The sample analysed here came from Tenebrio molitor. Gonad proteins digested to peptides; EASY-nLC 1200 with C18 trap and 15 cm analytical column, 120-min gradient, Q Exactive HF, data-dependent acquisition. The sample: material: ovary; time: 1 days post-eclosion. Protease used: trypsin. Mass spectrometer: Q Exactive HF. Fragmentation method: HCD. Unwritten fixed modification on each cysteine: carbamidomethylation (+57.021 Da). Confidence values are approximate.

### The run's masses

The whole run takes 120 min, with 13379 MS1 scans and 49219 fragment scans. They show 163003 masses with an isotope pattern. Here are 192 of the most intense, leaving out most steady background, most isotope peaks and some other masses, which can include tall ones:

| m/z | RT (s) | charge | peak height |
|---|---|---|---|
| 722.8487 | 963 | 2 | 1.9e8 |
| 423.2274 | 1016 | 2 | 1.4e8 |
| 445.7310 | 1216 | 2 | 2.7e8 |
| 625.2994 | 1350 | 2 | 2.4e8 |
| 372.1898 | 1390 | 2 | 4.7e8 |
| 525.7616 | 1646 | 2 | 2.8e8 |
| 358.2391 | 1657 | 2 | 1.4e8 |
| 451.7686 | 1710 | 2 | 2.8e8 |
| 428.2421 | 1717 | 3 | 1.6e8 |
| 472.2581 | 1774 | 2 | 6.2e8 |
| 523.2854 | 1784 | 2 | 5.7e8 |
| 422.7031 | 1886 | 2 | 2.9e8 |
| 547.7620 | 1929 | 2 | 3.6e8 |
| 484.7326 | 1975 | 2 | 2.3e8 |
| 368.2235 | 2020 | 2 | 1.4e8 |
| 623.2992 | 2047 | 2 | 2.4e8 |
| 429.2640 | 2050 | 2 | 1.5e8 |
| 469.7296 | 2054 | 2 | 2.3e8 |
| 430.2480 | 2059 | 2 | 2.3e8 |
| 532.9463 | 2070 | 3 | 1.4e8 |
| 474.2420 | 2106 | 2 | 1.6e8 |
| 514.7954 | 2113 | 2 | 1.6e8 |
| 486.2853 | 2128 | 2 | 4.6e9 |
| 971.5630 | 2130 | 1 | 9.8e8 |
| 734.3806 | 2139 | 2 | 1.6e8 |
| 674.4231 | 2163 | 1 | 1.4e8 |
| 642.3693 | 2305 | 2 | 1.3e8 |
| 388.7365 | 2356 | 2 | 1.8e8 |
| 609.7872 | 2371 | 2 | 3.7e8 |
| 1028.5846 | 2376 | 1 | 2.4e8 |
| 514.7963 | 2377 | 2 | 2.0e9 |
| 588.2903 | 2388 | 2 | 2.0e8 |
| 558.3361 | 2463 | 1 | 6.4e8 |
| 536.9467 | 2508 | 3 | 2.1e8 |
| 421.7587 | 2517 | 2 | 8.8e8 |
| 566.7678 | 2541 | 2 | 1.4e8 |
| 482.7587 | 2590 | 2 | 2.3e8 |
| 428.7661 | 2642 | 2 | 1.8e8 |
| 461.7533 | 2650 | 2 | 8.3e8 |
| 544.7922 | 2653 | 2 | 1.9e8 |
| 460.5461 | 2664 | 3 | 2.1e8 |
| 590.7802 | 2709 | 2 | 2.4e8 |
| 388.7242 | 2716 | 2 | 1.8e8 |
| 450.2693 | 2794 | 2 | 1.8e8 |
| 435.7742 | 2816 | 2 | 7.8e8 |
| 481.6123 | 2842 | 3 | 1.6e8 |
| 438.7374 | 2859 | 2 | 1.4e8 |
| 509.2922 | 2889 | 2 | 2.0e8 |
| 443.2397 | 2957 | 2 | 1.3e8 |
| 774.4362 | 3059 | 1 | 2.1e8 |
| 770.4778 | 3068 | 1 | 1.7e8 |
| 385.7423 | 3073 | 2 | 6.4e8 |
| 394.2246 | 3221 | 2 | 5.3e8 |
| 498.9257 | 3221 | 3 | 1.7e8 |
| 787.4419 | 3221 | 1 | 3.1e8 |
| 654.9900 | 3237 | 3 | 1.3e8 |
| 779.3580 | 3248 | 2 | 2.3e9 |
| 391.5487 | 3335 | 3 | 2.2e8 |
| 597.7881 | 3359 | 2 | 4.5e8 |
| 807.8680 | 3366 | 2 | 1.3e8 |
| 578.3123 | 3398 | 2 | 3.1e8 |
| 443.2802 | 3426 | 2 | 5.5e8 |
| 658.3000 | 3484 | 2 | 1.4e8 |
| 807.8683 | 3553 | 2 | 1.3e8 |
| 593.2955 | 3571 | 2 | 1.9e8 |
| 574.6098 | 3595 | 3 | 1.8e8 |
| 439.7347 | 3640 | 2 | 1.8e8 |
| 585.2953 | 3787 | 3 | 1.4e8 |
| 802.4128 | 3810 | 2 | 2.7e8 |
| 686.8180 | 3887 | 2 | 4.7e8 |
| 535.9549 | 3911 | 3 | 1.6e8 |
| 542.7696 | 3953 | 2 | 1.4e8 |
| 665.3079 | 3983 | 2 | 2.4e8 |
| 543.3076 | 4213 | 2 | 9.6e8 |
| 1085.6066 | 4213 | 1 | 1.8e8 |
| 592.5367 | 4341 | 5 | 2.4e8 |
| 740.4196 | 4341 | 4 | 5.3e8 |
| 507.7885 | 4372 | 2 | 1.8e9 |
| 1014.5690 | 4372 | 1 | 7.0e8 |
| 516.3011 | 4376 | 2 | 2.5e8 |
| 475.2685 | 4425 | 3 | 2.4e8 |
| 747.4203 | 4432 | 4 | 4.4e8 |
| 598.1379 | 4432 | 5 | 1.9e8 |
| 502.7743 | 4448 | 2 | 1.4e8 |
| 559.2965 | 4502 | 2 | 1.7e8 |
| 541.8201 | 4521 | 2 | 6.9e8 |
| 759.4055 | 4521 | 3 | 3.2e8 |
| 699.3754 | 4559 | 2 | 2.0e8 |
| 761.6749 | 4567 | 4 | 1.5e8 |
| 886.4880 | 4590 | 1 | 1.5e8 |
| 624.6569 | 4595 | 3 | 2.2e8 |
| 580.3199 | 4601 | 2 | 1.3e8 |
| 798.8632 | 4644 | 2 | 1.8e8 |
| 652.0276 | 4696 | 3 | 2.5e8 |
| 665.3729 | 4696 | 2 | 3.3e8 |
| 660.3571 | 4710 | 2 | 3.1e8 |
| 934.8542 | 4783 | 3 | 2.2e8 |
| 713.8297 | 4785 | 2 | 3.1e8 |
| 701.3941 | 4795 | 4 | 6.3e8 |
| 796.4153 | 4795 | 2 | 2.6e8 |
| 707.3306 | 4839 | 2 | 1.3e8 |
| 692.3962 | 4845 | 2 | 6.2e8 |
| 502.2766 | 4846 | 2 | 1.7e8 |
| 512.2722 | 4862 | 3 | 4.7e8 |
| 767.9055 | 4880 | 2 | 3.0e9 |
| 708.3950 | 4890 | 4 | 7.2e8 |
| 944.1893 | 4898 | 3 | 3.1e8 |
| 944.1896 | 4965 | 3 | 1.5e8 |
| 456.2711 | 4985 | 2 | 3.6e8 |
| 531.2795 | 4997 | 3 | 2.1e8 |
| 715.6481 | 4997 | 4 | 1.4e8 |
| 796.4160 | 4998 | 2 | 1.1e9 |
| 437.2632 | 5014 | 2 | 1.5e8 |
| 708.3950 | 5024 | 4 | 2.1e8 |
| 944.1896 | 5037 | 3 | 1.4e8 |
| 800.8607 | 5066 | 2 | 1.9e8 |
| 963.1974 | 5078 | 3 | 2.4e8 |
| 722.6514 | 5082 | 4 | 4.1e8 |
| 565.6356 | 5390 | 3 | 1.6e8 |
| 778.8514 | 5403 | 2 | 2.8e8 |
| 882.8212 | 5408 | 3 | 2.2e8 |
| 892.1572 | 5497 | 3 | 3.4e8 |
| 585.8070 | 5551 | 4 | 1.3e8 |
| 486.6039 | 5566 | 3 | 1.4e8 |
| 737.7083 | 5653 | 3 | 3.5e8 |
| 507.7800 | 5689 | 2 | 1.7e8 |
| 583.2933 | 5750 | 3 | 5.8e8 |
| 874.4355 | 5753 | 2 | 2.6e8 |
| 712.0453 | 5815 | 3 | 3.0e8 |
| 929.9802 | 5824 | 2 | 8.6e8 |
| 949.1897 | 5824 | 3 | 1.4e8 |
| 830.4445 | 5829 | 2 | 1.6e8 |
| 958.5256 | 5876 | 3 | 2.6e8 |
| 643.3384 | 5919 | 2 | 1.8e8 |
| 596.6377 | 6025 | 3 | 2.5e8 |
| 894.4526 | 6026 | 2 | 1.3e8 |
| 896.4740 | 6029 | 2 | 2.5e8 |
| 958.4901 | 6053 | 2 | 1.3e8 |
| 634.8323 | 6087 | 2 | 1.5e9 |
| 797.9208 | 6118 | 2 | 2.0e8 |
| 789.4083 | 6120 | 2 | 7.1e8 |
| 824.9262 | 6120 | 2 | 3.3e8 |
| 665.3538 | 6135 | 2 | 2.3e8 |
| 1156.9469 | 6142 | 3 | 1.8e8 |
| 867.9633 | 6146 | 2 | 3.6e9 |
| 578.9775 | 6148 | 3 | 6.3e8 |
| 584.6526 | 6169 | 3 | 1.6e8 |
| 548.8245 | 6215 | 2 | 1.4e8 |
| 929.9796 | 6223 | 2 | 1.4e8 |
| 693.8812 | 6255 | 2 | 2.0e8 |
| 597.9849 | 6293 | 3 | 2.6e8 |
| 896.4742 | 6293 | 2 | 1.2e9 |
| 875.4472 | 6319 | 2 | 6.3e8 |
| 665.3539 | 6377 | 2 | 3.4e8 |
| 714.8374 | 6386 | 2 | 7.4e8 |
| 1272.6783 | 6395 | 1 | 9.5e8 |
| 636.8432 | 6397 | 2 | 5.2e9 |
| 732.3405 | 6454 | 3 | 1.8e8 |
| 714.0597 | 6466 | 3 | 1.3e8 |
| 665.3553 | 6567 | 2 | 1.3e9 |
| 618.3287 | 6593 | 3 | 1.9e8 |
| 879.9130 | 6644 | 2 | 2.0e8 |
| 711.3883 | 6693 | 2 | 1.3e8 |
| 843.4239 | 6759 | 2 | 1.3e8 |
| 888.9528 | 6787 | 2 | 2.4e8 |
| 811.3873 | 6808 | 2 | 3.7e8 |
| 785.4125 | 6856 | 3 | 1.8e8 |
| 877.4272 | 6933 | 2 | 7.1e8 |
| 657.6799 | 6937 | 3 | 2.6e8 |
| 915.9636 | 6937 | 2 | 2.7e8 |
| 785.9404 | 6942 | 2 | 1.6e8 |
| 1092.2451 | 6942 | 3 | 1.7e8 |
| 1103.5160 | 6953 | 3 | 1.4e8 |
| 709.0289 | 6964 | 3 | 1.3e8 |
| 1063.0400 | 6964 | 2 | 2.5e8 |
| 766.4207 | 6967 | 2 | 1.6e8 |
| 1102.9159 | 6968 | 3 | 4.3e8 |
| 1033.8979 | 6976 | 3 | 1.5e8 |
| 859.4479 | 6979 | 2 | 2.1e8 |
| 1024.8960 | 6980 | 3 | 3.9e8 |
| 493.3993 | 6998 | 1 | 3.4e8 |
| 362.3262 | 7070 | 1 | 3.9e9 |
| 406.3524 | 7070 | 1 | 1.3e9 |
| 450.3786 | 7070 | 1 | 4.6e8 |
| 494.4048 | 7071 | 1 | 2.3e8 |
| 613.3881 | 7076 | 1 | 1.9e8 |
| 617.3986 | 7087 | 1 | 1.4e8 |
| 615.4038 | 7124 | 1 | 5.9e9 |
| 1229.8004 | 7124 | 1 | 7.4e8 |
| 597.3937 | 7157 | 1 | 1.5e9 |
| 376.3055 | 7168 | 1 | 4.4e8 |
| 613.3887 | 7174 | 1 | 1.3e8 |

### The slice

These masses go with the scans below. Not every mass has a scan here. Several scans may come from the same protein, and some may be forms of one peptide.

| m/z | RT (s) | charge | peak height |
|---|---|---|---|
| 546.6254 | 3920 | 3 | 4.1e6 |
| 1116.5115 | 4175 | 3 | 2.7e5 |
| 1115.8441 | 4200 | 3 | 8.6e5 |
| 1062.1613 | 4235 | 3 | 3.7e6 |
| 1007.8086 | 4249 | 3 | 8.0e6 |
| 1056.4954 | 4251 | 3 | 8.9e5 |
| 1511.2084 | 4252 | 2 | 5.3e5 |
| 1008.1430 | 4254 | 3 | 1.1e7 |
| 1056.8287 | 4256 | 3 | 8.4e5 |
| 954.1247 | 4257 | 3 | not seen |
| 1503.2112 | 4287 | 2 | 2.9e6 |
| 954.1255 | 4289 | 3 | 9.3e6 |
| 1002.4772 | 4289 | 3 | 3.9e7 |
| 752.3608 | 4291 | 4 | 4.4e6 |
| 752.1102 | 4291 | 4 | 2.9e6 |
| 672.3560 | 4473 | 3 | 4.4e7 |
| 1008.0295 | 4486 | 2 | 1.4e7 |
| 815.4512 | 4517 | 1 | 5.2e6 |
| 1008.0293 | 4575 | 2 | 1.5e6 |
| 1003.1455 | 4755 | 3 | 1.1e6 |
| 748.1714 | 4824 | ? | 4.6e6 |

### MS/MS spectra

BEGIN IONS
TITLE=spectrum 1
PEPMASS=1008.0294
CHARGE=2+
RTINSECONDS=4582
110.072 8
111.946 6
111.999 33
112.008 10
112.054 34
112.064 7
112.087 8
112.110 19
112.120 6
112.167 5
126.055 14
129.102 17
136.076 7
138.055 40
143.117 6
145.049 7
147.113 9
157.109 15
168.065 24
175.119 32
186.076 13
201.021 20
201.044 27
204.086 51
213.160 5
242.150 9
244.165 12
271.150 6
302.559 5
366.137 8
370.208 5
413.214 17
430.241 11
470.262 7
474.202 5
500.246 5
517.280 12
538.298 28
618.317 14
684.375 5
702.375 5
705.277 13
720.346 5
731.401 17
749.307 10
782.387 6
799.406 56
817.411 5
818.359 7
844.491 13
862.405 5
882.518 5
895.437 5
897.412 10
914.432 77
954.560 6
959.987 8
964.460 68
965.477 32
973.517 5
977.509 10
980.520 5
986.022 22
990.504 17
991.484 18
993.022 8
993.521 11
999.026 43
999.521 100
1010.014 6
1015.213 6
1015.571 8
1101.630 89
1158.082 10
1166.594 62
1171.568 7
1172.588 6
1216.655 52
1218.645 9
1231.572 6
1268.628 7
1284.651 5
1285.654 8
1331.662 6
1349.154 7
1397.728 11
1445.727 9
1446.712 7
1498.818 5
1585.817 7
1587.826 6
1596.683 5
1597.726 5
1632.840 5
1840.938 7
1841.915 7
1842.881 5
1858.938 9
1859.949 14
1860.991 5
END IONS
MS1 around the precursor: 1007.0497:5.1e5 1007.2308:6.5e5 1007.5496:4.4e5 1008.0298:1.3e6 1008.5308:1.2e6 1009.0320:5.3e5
Possible peptides:
1. RNISVNDDGSILITSPTGR [0.99]
Protein: 56 kDa early-staged encapsulation-inducing protein (enp-2, Q9Y1W6)
Interpreted peaks: prec-NH3++ (999.521); y(11) (1101.630); b(8) (914.432); b(7) (799.406); y(12) (1216.655); prec-H2O++ (999.026); y(1) (175.119); y(4)-NH3 (413.214); y(7) (731.401); y(1)-H2O (157.109); y(6) (618.317); y(18) iso1 (1859.949); y(8) (844.491); y(5) (517.280); y(4) (430.241); b(13) (1397.728); b(8)-NH3 (897.412); y(14) (1445.727); y(18) (1858.938); imm R-NH3 (112.087); b(12) iso1 (1285.654); b(11) (1171.568); y(18)-NH3 (1841.915); b(18) (1840.938); b(15) (1585.817); b(7)-NH3 (782.387); y(13) (1331.662); b(2) (271.150); y(5)-NH3 (500.246); b(12) (1284.651); b(6) (684.375)

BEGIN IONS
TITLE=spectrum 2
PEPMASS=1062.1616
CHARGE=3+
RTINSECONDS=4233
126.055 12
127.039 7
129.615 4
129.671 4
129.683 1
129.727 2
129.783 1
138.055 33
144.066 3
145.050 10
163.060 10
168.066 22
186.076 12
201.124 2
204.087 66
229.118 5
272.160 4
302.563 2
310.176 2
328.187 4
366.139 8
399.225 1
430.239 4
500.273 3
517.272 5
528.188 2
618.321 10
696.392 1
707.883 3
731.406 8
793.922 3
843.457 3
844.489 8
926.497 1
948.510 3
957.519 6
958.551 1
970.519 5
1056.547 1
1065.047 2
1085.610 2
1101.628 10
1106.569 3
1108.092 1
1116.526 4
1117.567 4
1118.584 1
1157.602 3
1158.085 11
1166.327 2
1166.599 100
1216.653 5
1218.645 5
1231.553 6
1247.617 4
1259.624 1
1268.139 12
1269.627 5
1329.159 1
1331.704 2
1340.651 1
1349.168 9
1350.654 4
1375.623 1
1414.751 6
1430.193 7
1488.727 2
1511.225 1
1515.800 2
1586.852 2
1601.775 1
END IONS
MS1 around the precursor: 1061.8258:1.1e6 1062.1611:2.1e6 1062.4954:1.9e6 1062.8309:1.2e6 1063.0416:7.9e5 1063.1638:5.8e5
Possible peptides:
1. NRN[Glycan:HexNAc2Hex4]ISVNDDGSILITSPTGR selected as M+1 [0.90]
Protein: 56 kDa early-staged encapsulation-inducing protein (enp-2, Q9Y1W6)
Interpreted peaks: Y1++ (1166.599); HexNAc (204.087); HexNAc fragment (138.055); HexNAc-2H2O (168.066); Y2++ (1268.139); HexNAc-H2O (186.076); y(6) (618.321); y(11) (1101.628); Y3++ (1349.168); HexHexNAc (366.139); y(8) (844.489); y(7) (731.406); Y4++ (1430.193); y(12) (1216.653); y(5) (517.272); y(4) (430.239); HexNAc fragment (144.066); Y0++ (1065.047); int IS (201.124); Hex2HexNAc (528.188); int ITSP (399.225)

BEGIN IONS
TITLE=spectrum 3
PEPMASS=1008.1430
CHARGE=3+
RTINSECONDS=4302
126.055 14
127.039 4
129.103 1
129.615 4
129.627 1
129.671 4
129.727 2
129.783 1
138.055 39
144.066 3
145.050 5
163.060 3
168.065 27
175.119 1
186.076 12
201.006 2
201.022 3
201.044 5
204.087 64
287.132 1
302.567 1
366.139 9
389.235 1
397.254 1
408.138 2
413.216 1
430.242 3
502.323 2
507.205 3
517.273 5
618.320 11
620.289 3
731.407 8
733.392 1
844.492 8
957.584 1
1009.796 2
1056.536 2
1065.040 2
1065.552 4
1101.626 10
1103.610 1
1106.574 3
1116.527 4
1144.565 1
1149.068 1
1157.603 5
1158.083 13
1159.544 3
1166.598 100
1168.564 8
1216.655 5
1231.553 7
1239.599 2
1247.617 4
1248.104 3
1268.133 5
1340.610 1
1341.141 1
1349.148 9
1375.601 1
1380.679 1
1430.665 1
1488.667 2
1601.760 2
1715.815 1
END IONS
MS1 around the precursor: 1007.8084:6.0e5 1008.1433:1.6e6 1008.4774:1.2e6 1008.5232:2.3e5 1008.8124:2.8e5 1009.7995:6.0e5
Possible peptides:
1. NRN[Glycan:HexNAc2Hex3]ISVNDDGSILITSPTGR selected as M+1 [0.90]
Protein: 56 kDa early-staged encapsulation-inducing protein (enp-2, Q9Y1W6)
Interpreted peaks: Y1++ (1166.598); HexNAc (204.087); HexNAc fragment (138.055); HexNAc-2H2O (168.065); HexNAc-H2O (186.076); y(6) (618.320); y(11) (1101.626); HexHexNAc (366.139); Y3++ (1349.148); y(7) (731.407); y(8) (844.492); Y2++ (1268.133); y(5) (517.273); y(12) (1216.655); y(4) (430.242); HexNAc fragment (144.066); y(1) (175.119); y(9) (957.584); y(4)-NH3 (413.216); b(13)-H2O (1380.679)

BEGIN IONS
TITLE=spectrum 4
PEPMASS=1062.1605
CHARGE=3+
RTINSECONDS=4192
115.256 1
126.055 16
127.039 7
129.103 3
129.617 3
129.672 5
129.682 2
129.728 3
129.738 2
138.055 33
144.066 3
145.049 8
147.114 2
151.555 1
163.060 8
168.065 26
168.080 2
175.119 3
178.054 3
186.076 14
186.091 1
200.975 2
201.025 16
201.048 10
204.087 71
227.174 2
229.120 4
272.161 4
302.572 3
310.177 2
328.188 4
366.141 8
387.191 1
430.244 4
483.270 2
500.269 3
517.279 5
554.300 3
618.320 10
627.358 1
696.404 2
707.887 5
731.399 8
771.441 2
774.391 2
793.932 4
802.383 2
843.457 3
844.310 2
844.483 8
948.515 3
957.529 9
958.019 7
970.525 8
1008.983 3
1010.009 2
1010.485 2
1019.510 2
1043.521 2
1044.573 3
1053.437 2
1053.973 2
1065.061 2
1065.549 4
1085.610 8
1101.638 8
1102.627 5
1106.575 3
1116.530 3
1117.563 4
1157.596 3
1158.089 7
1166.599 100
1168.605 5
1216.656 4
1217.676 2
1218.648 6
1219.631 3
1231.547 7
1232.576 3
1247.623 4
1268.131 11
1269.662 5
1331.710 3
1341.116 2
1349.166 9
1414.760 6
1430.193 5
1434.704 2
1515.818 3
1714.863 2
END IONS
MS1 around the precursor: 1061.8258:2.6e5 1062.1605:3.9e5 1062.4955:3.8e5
Possible peptides:
1. NRN[Glycan:HexNAc2Hex4]ISVNDDGSILITSPTGR selected as M+1 [0.90]
Protein: 56 kDa early-staged encapsulation-inducing protein (enp-2, Q9Y1W6)
Interpreted peaks: Y1++ (1166.599); HexNAc (204.087); HexNAc fragment (138.055); HexNAc-2H2O (168.065); HexNAc-H2O (186.076); Y2++ (1268.131); y(6) (618.320); Y3++ (1349.166); HexHexNAc (366.141); y(8) (844.483); y(11) (1101.638); y(7) (731.399); y(5) (517.279); Y4++ (1430.193); y(12) (1216.656); y(4) (430.244); HexNAc fragment (144.066); y(1) (175.119); b(9)-H2O (1010.485); Y0++ (1065.061); int IL (227.174); int TSPT (387.191)

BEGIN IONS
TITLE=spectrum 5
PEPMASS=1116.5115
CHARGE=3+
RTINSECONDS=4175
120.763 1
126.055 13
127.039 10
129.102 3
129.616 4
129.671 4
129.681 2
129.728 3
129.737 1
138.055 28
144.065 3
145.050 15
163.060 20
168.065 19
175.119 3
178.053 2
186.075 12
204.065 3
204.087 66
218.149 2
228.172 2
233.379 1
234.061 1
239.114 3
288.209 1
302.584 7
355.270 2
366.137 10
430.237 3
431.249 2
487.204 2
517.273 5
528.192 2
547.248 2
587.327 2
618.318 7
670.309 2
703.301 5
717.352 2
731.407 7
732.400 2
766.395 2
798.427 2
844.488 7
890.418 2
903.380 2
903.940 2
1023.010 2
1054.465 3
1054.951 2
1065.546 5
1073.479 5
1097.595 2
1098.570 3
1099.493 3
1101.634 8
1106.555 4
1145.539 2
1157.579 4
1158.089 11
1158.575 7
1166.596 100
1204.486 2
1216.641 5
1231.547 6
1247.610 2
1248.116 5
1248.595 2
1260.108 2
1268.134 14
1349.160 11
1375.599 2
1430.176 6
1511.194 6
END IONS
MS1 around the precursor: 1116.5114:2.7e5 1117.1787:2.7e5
Possible peptides:
1. NRN[Glycan:HexNAc2Hex5]ISVNDDGSILITSPTGR selected as M+2 [0.90]
Protein: 56 kDa early-staged encapsulation-inducing protein (enp-2, Q9Y1W6)
Interpreted peaks: Y1++ (1166.596); HexNAc (204.087); HexNAc fragment (138.055); HexNAc-2H2O (168.065); Y2++ (1268.134); HexNAc-H2O (186.075); Y3++ (1349.160); HexHexNAc (366.137); y(11) (1101.634); y(6) (618.318); y(8) (844.488); y(7) (731.407); Y5++ (1511.194); Y4++ (1430.176); y(5) (517.273); y(12) (1216.641); y(1) (175.119); HexNAc fragment (144.065); y(4) (430.237); Hex2HexNAc (528.192); b(7) (798.427)

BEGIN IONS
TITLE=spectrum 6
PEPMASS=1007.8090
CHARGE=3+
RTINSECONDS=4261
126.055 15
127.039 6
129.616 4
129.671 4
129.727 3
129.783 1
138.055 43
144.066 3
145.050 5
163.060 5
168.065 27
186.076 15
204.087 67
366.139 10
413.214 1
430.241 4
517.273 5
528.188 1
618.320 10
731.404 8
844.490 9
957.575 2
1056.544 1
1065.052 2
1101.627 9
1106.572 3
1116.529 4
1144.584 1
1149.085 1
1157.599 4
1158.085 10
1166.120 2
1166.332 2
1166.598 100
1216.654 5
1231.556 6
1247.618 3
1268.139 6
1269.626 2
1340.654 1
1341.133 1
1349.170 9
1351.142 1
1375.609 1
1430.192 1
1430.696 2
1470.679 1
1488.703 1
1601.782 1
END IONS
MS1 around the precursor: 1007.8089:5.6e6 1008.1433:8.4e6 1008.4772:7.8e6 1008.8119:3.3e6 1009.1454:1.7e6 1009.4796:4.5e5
Possible peptides:
1. NRN[Glycan:HexNAc2Hex3]ISVNDDGSILITSPTGR [0.90]
Protein: 56 kDa early-staged encapsulation-inducing protein (enp-2, Q9Y1W6)
Interpreted peaks: Y1++ (1166.598); HexNAc (204.087); HexNAc fragment (138.055); HexNAc-2H2O (168.065); HexNAc-H2O (186.076); y(6) (618.320); HexHexNAc (366.139); y(11) (1101.627); y(8) (844.490); y(7) (731.404); Y2++ (1268.139); y(12) (1216.654); y(5) (517.273); y(4) (430.241); HexNAc fragment (144.066); Y0++ (1065.052); Y4++ iso1 (1430.696); y(9) (957.575); Hex2HexNAc (528.188); y(4)-NH3 (413.214); Y4++ (1430.192)

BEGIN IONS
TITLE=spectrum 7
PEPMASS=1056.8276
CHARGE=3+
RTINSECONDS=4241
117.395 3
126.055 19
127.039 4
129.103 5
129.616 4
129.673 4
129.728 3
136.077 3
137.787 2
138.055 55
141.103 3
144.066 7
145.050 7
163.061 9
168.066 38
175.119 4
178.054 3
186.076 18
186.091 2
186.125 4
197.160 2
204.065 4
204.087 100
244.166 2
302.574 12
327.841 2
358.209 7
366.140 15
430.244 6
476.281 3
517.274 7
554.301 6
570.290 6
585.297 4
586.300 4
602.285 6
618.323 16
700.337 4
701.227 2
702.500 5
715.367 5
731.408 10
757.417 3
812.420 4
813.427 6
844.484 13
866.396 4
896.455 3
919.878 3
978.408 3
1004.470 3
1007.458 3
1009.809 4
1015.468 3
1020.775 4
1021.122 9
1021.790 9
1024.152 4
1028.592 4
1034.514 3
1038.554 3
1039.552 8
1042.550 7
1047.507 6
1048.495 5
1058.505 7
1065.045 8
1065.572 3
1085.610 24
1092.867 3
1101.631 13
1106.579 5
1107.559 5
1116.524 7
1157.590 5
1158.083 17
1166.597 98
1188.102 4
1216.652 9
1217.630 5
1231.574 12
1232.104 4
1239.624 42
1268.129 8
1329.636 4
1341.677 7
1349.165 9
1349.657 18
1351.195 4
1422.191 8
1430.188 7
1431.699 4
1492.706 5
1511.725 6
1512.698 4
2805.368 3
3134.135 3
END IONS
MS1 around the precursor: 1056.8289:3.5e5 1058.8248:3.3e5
Possible peptides:
1. NRN[Glycan:HexNAc2Hex3Fuc1]ISVNDDGSILITSPTGR selected as M+1 [0.90]
Protein: 56 kDa early-staged encapsulation-inducing protein (enp-2, Q9Y1W6)
Interpreted peaks: HexNAc (204.087); Y1++ (1166.597); HexNAc fragment (138.055); Y1+Fuc++ (1239.624); HexNAc-2H2O (168.066); HexNAc-H2O (186.076); Y3++ iso1 (1349.657); y(6) (618.323); HexHexNAc (366.140); y(11) (1101.631); y(8) (844.484); y(7) (731.408); Y3++ (1349.165); y(12) (1216.652); Y0++ (1065.045); Y2++ (1268.129); Y4++ (1430.188); y(5) (517.274); HexNAc fragment (144.066); y(4) (430.244); y(1) (175.119); b(2)++ (136.077)

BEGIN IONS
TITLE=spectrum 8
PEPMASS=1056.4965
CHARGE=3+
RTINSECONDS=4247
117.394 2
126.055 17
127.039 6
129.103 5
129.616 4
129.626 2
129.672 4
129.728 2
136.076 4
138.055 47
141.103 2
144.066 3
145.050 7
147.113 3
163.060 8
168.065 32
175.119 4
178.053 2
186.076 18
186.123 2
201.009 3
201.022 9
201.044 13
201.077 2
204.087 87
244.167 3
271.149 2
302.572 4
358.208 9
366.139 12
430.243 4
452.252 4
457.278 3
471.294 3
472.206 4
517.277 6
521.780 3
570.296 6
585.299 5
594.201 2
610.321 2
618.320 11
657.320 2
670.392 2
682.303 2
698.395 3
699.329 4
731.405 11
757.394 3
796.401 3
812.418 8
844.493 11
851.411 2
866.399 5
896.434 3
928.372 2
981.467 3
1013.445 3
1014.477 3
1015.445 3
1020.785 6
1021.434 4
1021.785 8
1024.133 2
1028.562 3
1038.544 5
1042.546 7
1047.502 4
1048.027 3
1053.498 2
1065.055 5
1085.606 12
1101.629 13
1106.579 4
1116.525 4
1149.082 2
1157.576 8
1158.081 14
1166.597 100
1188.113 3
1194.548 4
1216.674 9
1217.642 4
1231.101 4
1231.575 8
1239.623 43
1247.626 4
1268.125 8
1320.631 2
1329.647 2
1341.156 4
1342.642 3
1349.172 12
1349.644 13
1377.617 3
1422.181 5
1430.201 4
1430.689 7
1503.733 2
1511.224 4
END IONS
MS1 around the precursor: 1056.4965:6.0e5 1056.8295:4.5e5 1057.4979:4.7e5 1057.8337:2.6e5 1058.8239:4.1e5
Possible peptides:
1. NRN[Glycan:HexNAc2Hex3Fuc1]ISVNDDGSILITSPTGR [0.90]
Protein: 56 kDa early-staged encapsulation-inducing protein (enp-2, Q9Y1W6)
Interpreted peaks: Y1++ (1166.597); HexNAc (204.087); HexNAc fragment (138.055); Y1+Fuc++ (1239.623); HexNAc-2H2O (168.065); HexNAc-H2O (186.076); y(11) (1101.629); HexHexNAc (366.139); Y3++ (1349.172); y(6) (618.320); y(8) (844.493); y(7) (731.405); y(12) (1216.674); Y2++ (1268.125); y(5) (517.277); Y0++ (1065.055); y(1) (175.119); y(4) (430.243); Y2+Fuc++ (1341.156); Y5++ (1511.224); Y4++ (1430.201); HexNAc fragment (144.066); b(8)-NH3 (896.434); b(2) (271.149)

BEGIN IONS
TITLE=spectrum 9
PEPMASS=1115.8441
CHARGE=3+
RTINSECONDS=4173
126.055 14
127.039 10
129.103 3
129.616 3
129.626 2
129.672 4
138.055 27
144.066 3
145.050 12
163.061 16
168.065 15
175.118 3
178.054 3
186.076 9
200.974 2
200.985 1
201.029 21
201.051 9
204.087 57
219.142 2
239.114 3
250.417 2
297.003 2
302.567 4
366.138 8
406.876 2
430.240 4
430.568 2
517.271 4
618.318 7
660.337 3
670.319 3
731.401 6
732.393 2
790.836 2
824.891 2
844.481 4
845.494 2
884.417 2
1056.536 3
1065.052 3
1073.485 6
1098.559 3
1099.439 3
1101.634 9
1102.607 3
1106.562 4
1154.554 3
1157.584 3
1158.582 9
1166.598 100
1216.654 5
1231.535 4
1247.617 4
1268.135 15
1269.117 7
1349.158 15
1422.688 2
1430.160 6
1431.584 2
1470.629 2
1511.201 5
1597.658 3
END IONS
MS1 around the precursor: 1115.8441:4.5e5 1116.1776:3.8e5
Possible peptides:
1. NRN[Glycan:HexNAc2Hex5]ISVNDDGSILITSPTGR [0.90]
Protein: 56 kDa early-staged encapsulation-inducing protein (enp-2, Q9Y1W6)
Interpreted peaks: Y1++ (1166.598); HexNAc (204.087); HexNAc fragment (138.055); Y3++ (1349.158); HexNAc-2H2O (168.065); Y2++ (1268.135); HexNAc-H2O (186.076); HexHexNAc (366.138); y(6) (618.318); y(7) (731.401); Y5++ (1511.201); y(12) (1216.654); y(8) (844.481); y(5) (517.271); y(4) (430.240); HexNAc fragment (144.066); Y0++ (1065.052); y(1) (175.118)

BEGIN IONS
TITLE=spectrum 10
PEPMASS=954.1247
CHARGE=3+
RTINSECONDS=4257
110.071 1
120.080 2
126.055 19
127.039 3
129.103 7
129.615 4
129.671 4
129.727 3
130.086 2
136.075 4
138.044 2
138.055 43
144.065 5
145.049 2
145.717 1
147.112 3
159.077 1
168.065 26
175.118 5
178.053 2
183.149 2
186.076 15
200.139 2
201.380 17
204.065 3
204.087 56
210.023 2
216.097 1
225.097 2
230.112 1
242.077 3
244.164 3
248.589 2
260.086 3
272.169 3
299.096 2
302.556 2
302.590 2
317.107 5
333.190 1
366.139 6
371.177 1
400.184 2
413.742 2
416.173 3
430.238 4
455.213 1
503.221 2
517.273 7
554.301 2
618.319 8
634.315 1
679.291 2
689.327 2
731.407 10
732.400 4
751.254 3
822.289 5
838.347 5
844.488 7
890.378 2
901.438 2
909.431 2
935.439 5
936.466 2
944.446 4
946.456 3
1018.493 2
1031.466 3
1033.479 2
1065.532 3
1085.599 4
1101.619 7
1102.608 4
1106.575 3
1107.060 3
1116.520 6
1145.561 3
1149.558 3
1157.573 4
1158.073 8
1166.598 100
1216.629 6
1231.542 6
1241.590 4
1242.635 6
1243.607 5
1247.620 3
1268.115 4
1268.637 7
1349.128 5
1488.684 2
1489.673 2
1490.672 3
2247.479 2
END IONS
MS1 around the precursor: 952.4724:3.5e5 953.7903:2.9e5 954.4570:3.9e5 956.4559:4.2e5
Possible peptides:
1. NRN[Glycan:HexNAc2Hex2]ISVNDDGSILITSPTGR selected as M+1 [0.90]
Protein: 56 kDa early-staged encapsulation-inducing protein (enp-2, Q9Y1W6)
Interpreted peaks: Y1++ (1166.598); HexNAc (204.087); HexNAc fragment (138.055); HexNAc-2H2O (168.065); HexNAc-H2O (186.076); y(7) (731.407); y(6) (618.319); y(8) (844.488); y(11) (1101.619); y(5) (517.273); HexHexNAc (366.139); y(1) (175.118); HexNAc fragment (144.065); y(4) (430.238); Y2++ (1268.115); int DGS (260.086); int DGS-H2O (242.077); y(8)-H2O++ (413.742); b(12)-H2O++ (634.315); y(3) (333.190); int TG (159.077)

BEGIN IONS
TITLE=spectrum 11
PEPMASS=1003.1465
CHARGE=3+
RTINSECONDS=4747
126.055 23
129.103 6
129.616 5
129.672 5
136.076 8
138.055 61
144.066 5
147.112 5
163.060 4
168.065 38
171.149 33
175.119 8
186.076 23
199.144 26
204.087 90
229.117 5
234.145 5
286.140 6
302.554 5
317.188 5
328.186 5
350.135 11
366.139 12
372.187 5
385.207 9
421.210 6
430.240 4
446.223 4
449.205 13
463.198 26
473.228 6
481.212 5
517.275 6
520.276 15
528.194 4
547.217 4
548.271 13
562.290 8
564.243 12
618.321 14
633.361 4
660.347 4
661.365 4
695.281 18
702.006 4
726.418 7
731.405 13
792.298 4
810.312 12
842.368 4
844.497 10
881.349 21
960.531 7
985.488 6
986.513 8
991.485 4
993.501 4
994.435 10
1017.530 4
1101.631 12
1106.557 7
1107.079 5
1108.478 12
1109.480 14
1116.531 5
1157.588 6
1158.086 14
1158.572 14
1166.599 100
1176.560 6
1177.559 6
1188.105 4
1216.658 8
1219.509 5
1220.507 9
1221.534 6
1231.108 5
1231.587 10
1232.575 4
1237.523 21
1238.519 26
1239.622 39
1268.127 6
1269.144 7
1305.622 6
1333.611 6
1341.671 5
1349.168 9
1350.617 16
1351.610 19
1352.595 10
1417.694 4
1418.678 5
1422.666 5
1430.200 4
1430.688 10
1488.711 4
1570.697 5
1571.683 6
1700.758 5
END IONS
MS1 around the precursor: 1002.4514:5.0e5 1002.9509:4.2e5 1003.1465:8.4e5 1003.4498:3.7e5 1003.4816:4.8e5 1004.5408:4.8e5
Possible peptides:
1. NRN[Glycan:HexNAc2Hex2Fuc1]ISVNDDGSILITSPTGR selected as M+2 [0.90]
Protein: 56 kDa early-staged encapsulation-inducing protein (enp-2, Q9Y1W6)
Interpreted peaks: Y1++ (1166.599); HexNAc (204.087); HexNAc fragment (138.055); Y1+Fuc++ (1239.622); HexNAc-2H2O (168.065); HexNAc-H2O (186.076); y(6) (618.321); y(7) (731.405); y(11) (1101.631); HexHexNAc (366.139); y(8) (844.497); Y3++ (1349.168); y(1) (175.119); y(12) (1216.658); Y2++ (1268.127); y(5) (517.275); int TSP (286.140); HexNAc fragment (144.066); Y4++ (1430.200); y(4) (430.240); Hex2HexNAc (528.194)

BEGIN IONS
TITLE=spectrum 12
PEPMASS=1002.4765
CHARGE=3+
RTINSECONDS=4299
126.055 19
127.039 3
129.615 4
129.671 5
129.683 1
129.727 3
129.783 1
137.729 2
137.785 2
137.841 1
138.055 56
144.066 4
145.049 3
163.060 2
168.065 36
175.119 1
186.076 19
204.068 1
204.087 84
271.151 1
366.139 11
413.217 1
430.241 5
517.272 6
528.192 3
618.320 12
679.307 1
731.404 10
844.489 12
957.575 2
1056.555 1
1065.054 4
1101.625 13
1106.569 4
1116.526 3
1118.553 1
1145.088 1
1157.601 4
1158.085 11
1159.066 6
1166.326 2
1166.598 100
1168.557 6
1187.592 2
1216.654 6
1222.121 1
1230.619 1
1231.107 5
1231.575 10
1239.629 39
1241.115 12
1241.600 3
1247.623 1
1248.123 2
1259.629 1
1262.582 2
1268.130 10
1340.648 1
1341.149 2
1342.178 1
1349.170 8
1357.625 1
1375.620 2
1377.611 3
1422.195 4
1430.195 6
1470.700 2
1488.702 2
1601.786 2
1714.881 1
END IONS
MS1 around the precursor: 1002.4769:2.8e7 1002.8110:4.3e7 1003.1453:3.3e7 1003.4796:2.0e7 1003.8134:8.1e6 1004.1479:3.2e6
Possible peptides:
1. NRN[Glycan:HexNAc2Hex2Fuc1]ISVNDDGSILITSPTGR [0.90]
Protein: 56 kDa early-staged encapsulation-inducing protein (enp-2, Q9Y1W6)
Interpreted peaks: Y1++ (1166.598); HexNAc (204.087); HexNAc fragment (138.055); Y1+Fuc++ (1239.629); HexNAc-2H2O (168.065); HexNAc-H2O (186.076); y(11) (1101.625); y(6) (618.320); y(8) (844.489); HexHexNAc (366.139); y(7) (731.404); Y2++ (1268.130); y(5) (517.272); y(12) (1216.654); Y4++ (1430.195); y(4) (430.241); HexNAc fragment (144.066); Y0++ (1065.054); Hex2HexNAc (528.192); Y2+Fuc++ (1341.149); y(9) (957.575); y(1) (175.119); y(4)-NH3 (413.217); b(2) (271.151)

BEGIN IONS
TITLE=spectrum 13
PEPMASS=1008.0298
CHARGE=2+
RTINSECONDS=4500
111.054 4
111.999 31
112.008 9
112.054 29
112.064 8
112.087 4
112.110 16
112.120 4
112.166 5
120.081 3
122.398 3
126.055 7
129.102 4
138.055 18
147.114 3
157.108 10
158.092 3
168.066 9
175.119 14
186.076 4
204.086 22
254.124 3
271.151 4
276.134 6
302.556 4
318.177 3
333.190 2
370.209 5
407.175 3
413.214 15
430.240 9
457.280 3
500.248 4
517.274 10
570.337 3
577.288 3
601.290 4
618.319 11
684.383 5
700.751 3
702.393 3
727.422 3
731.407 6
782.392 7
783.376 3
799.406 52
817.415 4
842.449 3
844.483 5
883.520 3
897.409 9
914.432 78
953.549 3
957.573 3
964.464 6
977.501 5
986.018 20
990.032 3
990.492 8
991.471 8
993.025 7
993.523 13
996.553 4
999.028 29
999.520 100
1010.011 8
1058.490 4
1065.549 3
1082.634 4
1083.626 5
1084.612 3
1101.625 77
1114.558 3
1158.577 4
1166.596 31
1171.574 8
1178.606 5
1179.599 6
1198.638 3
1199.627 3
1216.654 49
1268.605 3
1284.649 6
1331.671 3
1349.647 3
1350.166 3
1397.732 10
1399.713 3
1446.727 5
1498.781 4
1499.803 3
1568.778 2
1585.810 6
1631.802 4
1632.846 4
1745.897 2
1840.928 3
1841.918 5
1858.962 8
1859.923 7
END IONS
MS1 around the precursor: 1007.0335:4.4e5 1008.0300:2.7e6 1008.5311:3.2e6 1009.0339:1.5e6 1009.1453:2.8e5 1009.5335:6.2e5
Same precursor as scan 1. Recurring here: that scan's y(5), y(6), y(7), y(8), y(11), y(12), y(13) and y(18).
Possible peptides:
1. RNISVNDDGSILITSPTGR [0.99]
Protein: 56 kDa early-staged encapsulation-inducing protein (enp-2, Q9Y1W6)
Interpreted peaks: prec-NH3++ (999.520); b(8) (914.432); y(11) (1101.625); b(7) (799.406); y(12) (1216.654); prec-H2O++ (999.028); y(4)-NH3 (413.214); y(1) (175.119); y(6) (618.319); y(1)-H2O (157.108); b(13) (1397.732); y(5) (517.274); y(4) (430.240); b(8)-NH3 (897.409); b(11) (1171.574); y(18) (1858.962); b(7)-NH3 (782.392); y(7) (731.407); b(15) (1585.810); b(12) (1284.649); b(6) (684.383); y(11)-H2O (1083.626); y(8) (844.483); y(18)-NH3 (1841.918); y(16) (1631.802); imm R-NH3 (112.087); b(14) (1498.781); b(2) (271.151); b(10) (1058.490); y(5)-NH3 (500.248); y(6)-NH3 (601.290); b(2)-NH3 (254.124); y(12)-NH3 (1199.627); y(11)-NH3 (1084.612); y(13) (1331.671); b(18) (1840.928); b(5) (570.337); y(1)-NH3 (158.092); y(12)-H2O (1198.638); y(9) (957.573); b(11)-H2O++ (577.288); b(15)-NH3 (1568.778); y(3) (333.190)

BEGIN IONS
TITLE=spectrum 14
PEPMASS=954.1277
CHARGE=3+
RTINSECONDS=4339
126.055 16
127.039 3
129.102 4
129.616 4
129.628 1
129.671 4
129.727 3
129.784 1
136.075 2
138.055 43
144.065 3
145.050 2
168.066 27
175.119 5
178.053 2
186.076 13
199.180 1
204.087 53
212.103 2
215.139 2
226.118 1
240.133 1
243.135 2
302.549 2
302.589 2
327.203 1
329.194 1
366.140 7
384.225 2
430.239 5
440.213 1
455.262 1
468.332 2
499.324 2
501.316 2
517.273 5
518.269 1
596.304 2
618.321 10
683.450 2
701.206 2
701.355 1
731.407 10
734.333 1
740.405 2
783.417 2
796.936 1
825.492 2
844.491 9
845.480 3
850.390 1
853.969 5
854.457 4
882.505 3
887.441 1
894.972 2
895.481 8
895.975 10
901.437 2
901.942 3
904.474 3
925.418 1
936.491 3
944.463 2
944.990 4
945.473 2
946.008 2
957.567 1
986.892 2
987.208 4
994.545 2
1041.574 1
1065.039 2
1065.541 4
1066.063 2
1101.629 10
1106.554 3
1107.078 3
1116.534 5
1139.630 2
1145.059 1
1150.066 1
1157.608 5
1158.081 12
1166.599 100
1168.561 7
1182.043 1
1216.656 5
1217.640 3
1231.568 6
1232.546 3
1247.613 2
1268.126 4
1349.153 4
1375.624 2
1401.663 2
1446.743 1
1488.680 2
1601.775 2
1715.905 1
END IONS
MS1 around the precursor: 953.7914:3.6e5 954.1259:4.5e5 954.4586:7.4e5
Possible peptides:
1. NRN[Glycan:HexNAc2Hex2]ISVNDDGSILITSPTGR selected as M+1 [0.90]
Protein: 56 kDa early-staged encapsulation-inducing protein (enp-2, Q9Y1W6)
Interpreted peaks: Y1++ (1166.599); HexNAc (204.087); HexNAc fragment (138.055); HexNAc-2H2O (168.066); HexNAc-H2O (186.076); y(6) (618.321); y(11) (1101.629); y(7) (731.407); y(8) (844.491); HexHexNAc (366.140); y(12) (1216.656); y(5) (517.273); y(1) (175.119); y(4) (430.239); Y3++ (1349.153); Y2++ (1268.126); HexNAc fragment (144.065); int IT (215.139); y(9) (957.567)

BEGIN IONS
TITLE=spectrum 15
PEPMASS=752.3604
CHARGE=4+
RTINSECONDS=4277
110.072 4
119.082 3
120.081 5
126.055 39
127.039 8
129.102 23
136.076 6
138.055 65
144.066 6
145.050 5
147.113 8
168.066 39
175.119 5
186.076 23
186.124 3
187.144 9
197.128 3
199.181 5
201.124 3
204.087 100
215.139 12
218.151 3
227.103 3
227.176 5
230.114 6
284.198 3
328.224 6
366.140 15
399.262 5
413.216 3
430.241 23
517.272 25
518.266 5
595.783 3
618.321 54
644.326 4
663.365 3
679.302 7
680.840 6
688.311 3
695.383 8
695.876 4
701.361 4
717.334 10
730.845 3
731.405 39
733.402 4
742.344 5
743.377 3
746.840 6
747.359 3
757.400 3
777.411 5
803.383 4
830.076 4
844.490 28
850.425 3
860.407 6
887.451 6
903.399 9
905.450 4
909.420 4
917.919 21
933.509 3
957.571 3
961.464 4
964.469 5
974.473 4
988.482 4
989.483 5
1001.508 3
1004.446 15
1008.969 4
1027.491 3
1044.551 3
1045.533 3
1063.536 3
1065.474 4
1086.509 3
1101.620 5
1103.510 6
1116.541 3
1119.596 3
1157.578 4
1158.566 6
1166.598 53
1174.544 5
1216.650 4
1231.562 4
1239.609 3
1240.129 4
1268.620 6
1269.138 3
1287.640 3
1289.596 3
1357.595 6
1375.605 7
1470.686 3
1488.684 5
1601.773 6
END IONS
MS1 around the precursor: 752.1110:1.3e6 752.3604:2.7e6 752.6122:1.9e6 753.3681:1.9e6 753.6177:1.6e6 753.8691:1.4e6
Possible peptides:
1. NRN[Glycan:HexNAc2Hex2Fuc1]ISVNDDGSILITSPTGR selected as M+1 [0.90]
Protein: 56 kDa early-staged encapsulation-inducing protein (enp-2, Q9Y1W6)
Interpreted peaks: HexNAc (204.087); HexNAc fragment (138.055); y(6) (618.321); Y1++ (1166.598); HexNAc-2H2O (168.066); y(7) (731.405); y(8) (844.490); y(5) (517.272); y(4) (430.241); HexNAc-H2O (186.076); HexHexNAc (366.140); int IT (215.139); int IT-CO (187.144); HexNAc fragment (144.066); int LIT (328.224); y(1) (175.119); int IL (227.176); y(11) (1101.620); int IL-CO (199.181); y(12) (1216.650); y(9) (957.571); int IT-H2O (197.128); Y1+Fuc++ (1239.609); int IS (201.124); b(16)++ (850.425); y(4)-NH3 (413.216)

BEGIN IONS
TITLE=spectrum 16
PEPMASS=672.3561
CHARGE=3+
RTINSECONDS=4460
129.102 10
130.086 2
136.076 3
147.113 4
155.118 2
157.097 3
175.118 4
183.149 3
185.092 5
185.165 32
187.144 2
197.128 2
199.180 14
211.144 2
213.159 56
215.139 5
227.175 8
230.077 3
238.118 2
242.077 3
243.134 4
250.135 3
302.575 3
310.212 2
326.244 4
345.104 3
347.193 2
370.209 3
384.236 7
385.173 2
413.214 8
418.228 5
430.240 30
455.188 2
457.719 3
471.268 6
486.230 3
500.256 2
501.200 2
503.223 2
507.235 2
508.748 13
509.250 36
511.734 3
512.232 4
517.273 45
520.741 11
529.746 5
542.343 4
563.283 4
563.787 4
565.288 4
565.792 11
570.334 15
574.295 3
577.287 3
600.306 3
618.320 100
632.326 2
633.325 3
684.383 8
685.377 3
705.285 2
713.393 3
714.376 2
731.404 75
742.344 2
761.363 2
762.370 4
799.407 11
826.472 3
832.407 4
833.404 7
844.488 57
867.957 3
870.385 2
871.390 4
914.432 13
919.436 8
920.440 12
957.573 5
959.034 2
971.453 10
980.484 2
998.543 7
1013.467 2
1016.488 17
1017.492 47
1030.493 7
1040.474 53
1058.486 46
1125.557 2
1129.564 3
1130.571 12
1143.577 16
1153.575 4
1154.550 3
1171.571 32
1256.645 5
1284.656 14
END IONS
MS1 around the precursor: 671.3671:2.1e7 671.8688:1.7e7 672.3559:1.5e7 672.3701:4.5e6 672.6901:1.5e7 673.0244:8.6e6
Same neutral mass as scan 13, in a different charge state. The peaks in common include that scan's b(12), y(1), y(4), y(5), y(6), y(7), y(8) and y(9).
Possible peptides:
1. RNISVNDDGSILITSPTGR [0.99]
Protein: 56 kDa early-staged encapsulation-inducing protein (enp-2, Q9Y1W6)
Interpreted peaks: y(6) (618.320); y(7) (731.404); y(8) (844.488); b(10)-H2O (1040.474); b(10) (1058.486); y(5) (517.273); b(11) (1171.571); y(4) (430.240); a(11) (1143.577); b(5) (570.334); int IL-CO (199.180); b(12) (1284.656); b(8) (914.432); b(7) (799.407); b(10)-H2O++ (520.741); b(9) (971.453); y(4)-NH3 (413.214); b(6) (684.383); int IL (227.175); b(3) (384.236); a(10) (1030.493); b(4) (471.268); b(10)++ (529.746); int IT (215.139); y(9) (957.573); int SP (185.092); y(1) (175.118); a(5) (542.343); b(9)++ (486.230); y(6)-H2O (600.306); b(11)-H2O++ (577.287); int NDD (345.104); int ND (230.077); y(8)-H2O (826.472); y(7)-H2O (713.393); b(11)-NH3 (1154.550); y(5)-H2O++ (250.135); int SP-CO (157.097); b(8)++ (457.719); int IT-H2O (197.128); y(7)-NH3 (714.376); int IT-CO (187.144)

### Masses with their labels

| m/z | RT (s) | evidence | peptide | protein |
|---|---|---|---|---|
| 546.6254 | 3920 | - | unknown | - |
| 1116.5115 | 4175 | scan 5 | NRN[Glycan:HexNAc2Hex5]ISVNDDGSILITSPTGR selected as M+2 | enp-2 |
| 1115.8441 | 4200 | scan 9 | NRN[Glycan:HexNAc2Hex5]ISVNDDGSILITSPTGR | enp-2 |
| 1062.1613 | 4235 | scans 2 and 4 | NRN[Glycan:HexNAc2Hex4]ISVNDDGSILITSPTGR selected as M+1 | enp-2 |
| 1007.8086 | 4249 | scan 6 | NRN[Glycan:HexNAc2Hex3]ISVNDDGSILITSPTGR | enp-2 |
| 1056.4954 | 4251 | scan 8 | NRN[Glycan:HexNAc2Hex3Fuc1]ISVNDDGSILITSPTGR | enp-2 |
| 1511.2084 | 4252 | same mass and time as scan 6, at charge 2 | NRN[Glycan:HexNAc2Hex3]ISVNDDGSILITSPTGR | enp-2 |
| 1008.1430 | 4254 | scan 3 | NRN[Glycan:HexNAc2Hex3]ISVNDDGSILITSPTGR selected as M+1 | enp-2 |
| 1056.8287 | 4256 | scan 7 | NRN[Glycan:HexNAc2Hex3Fuc1]ISVNDDGSILITSPTGR selected as M+1 | enp-2 |
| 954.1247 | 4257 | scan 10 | NRN[Glycan:HexNAc2Hex2]ISVNDDGSILITSPTGR selected as M+1 | enp-2 |
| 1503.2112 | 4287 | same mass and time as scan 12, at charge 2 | NRN[Glycan:HexNAc2Hex2Fuc1]ISVNDDGSILITSPTGR | enp-2 |
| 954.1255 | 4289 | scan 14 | NRN[Glycan:HexNAc2Hex2]ISVNDDGSILITSPTGR selected as M+1 | enp-2 |
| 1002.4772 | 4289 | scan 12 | NRN[Glycan:HexNAc2Hex2Fuc1]ISVNDDGSILITSPTGR | enp-2 |
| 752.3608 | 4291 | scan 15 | NRN[Glycan:HexNAc2Hex2Fuc1]ISVNDDGSILITSPTGR selected as M+1 | enp-2 |
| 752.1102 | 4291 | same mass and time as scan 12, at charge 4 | NRN[Glycan:HexNAc2Hex2Fuc1]ISVNDDGSILITSPTGR | enp-2 |
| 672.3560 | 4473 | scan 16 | RNISVNDDGSILITSPTGR | enp-2 |
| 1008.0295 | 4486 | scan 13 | RNISVNDDGSILITSPTGR | enp-2 |
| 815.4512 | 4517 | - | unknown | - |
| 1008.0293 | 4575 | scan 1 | RNISVNDDGSILITSPTGR | enp-2 |
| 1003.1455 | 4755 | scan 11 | NRN[Glycan:HexNAc2Hex2Fuc1]ISVNDDGSILITSPTGR selected as M+2 | enp-2 |
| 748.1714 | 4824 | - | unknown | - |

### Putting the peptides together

- Scans 1, 2, 3, 4, 5, 6, 7, 8, 9, 10, 11, 12, 13, 14, 15 and 16: 2 peptides of 56 kDa early-staged encapsulation-inducing protein (enp-2, Q9Y1W6). These scans cover residues 21-40 of its 579 residues.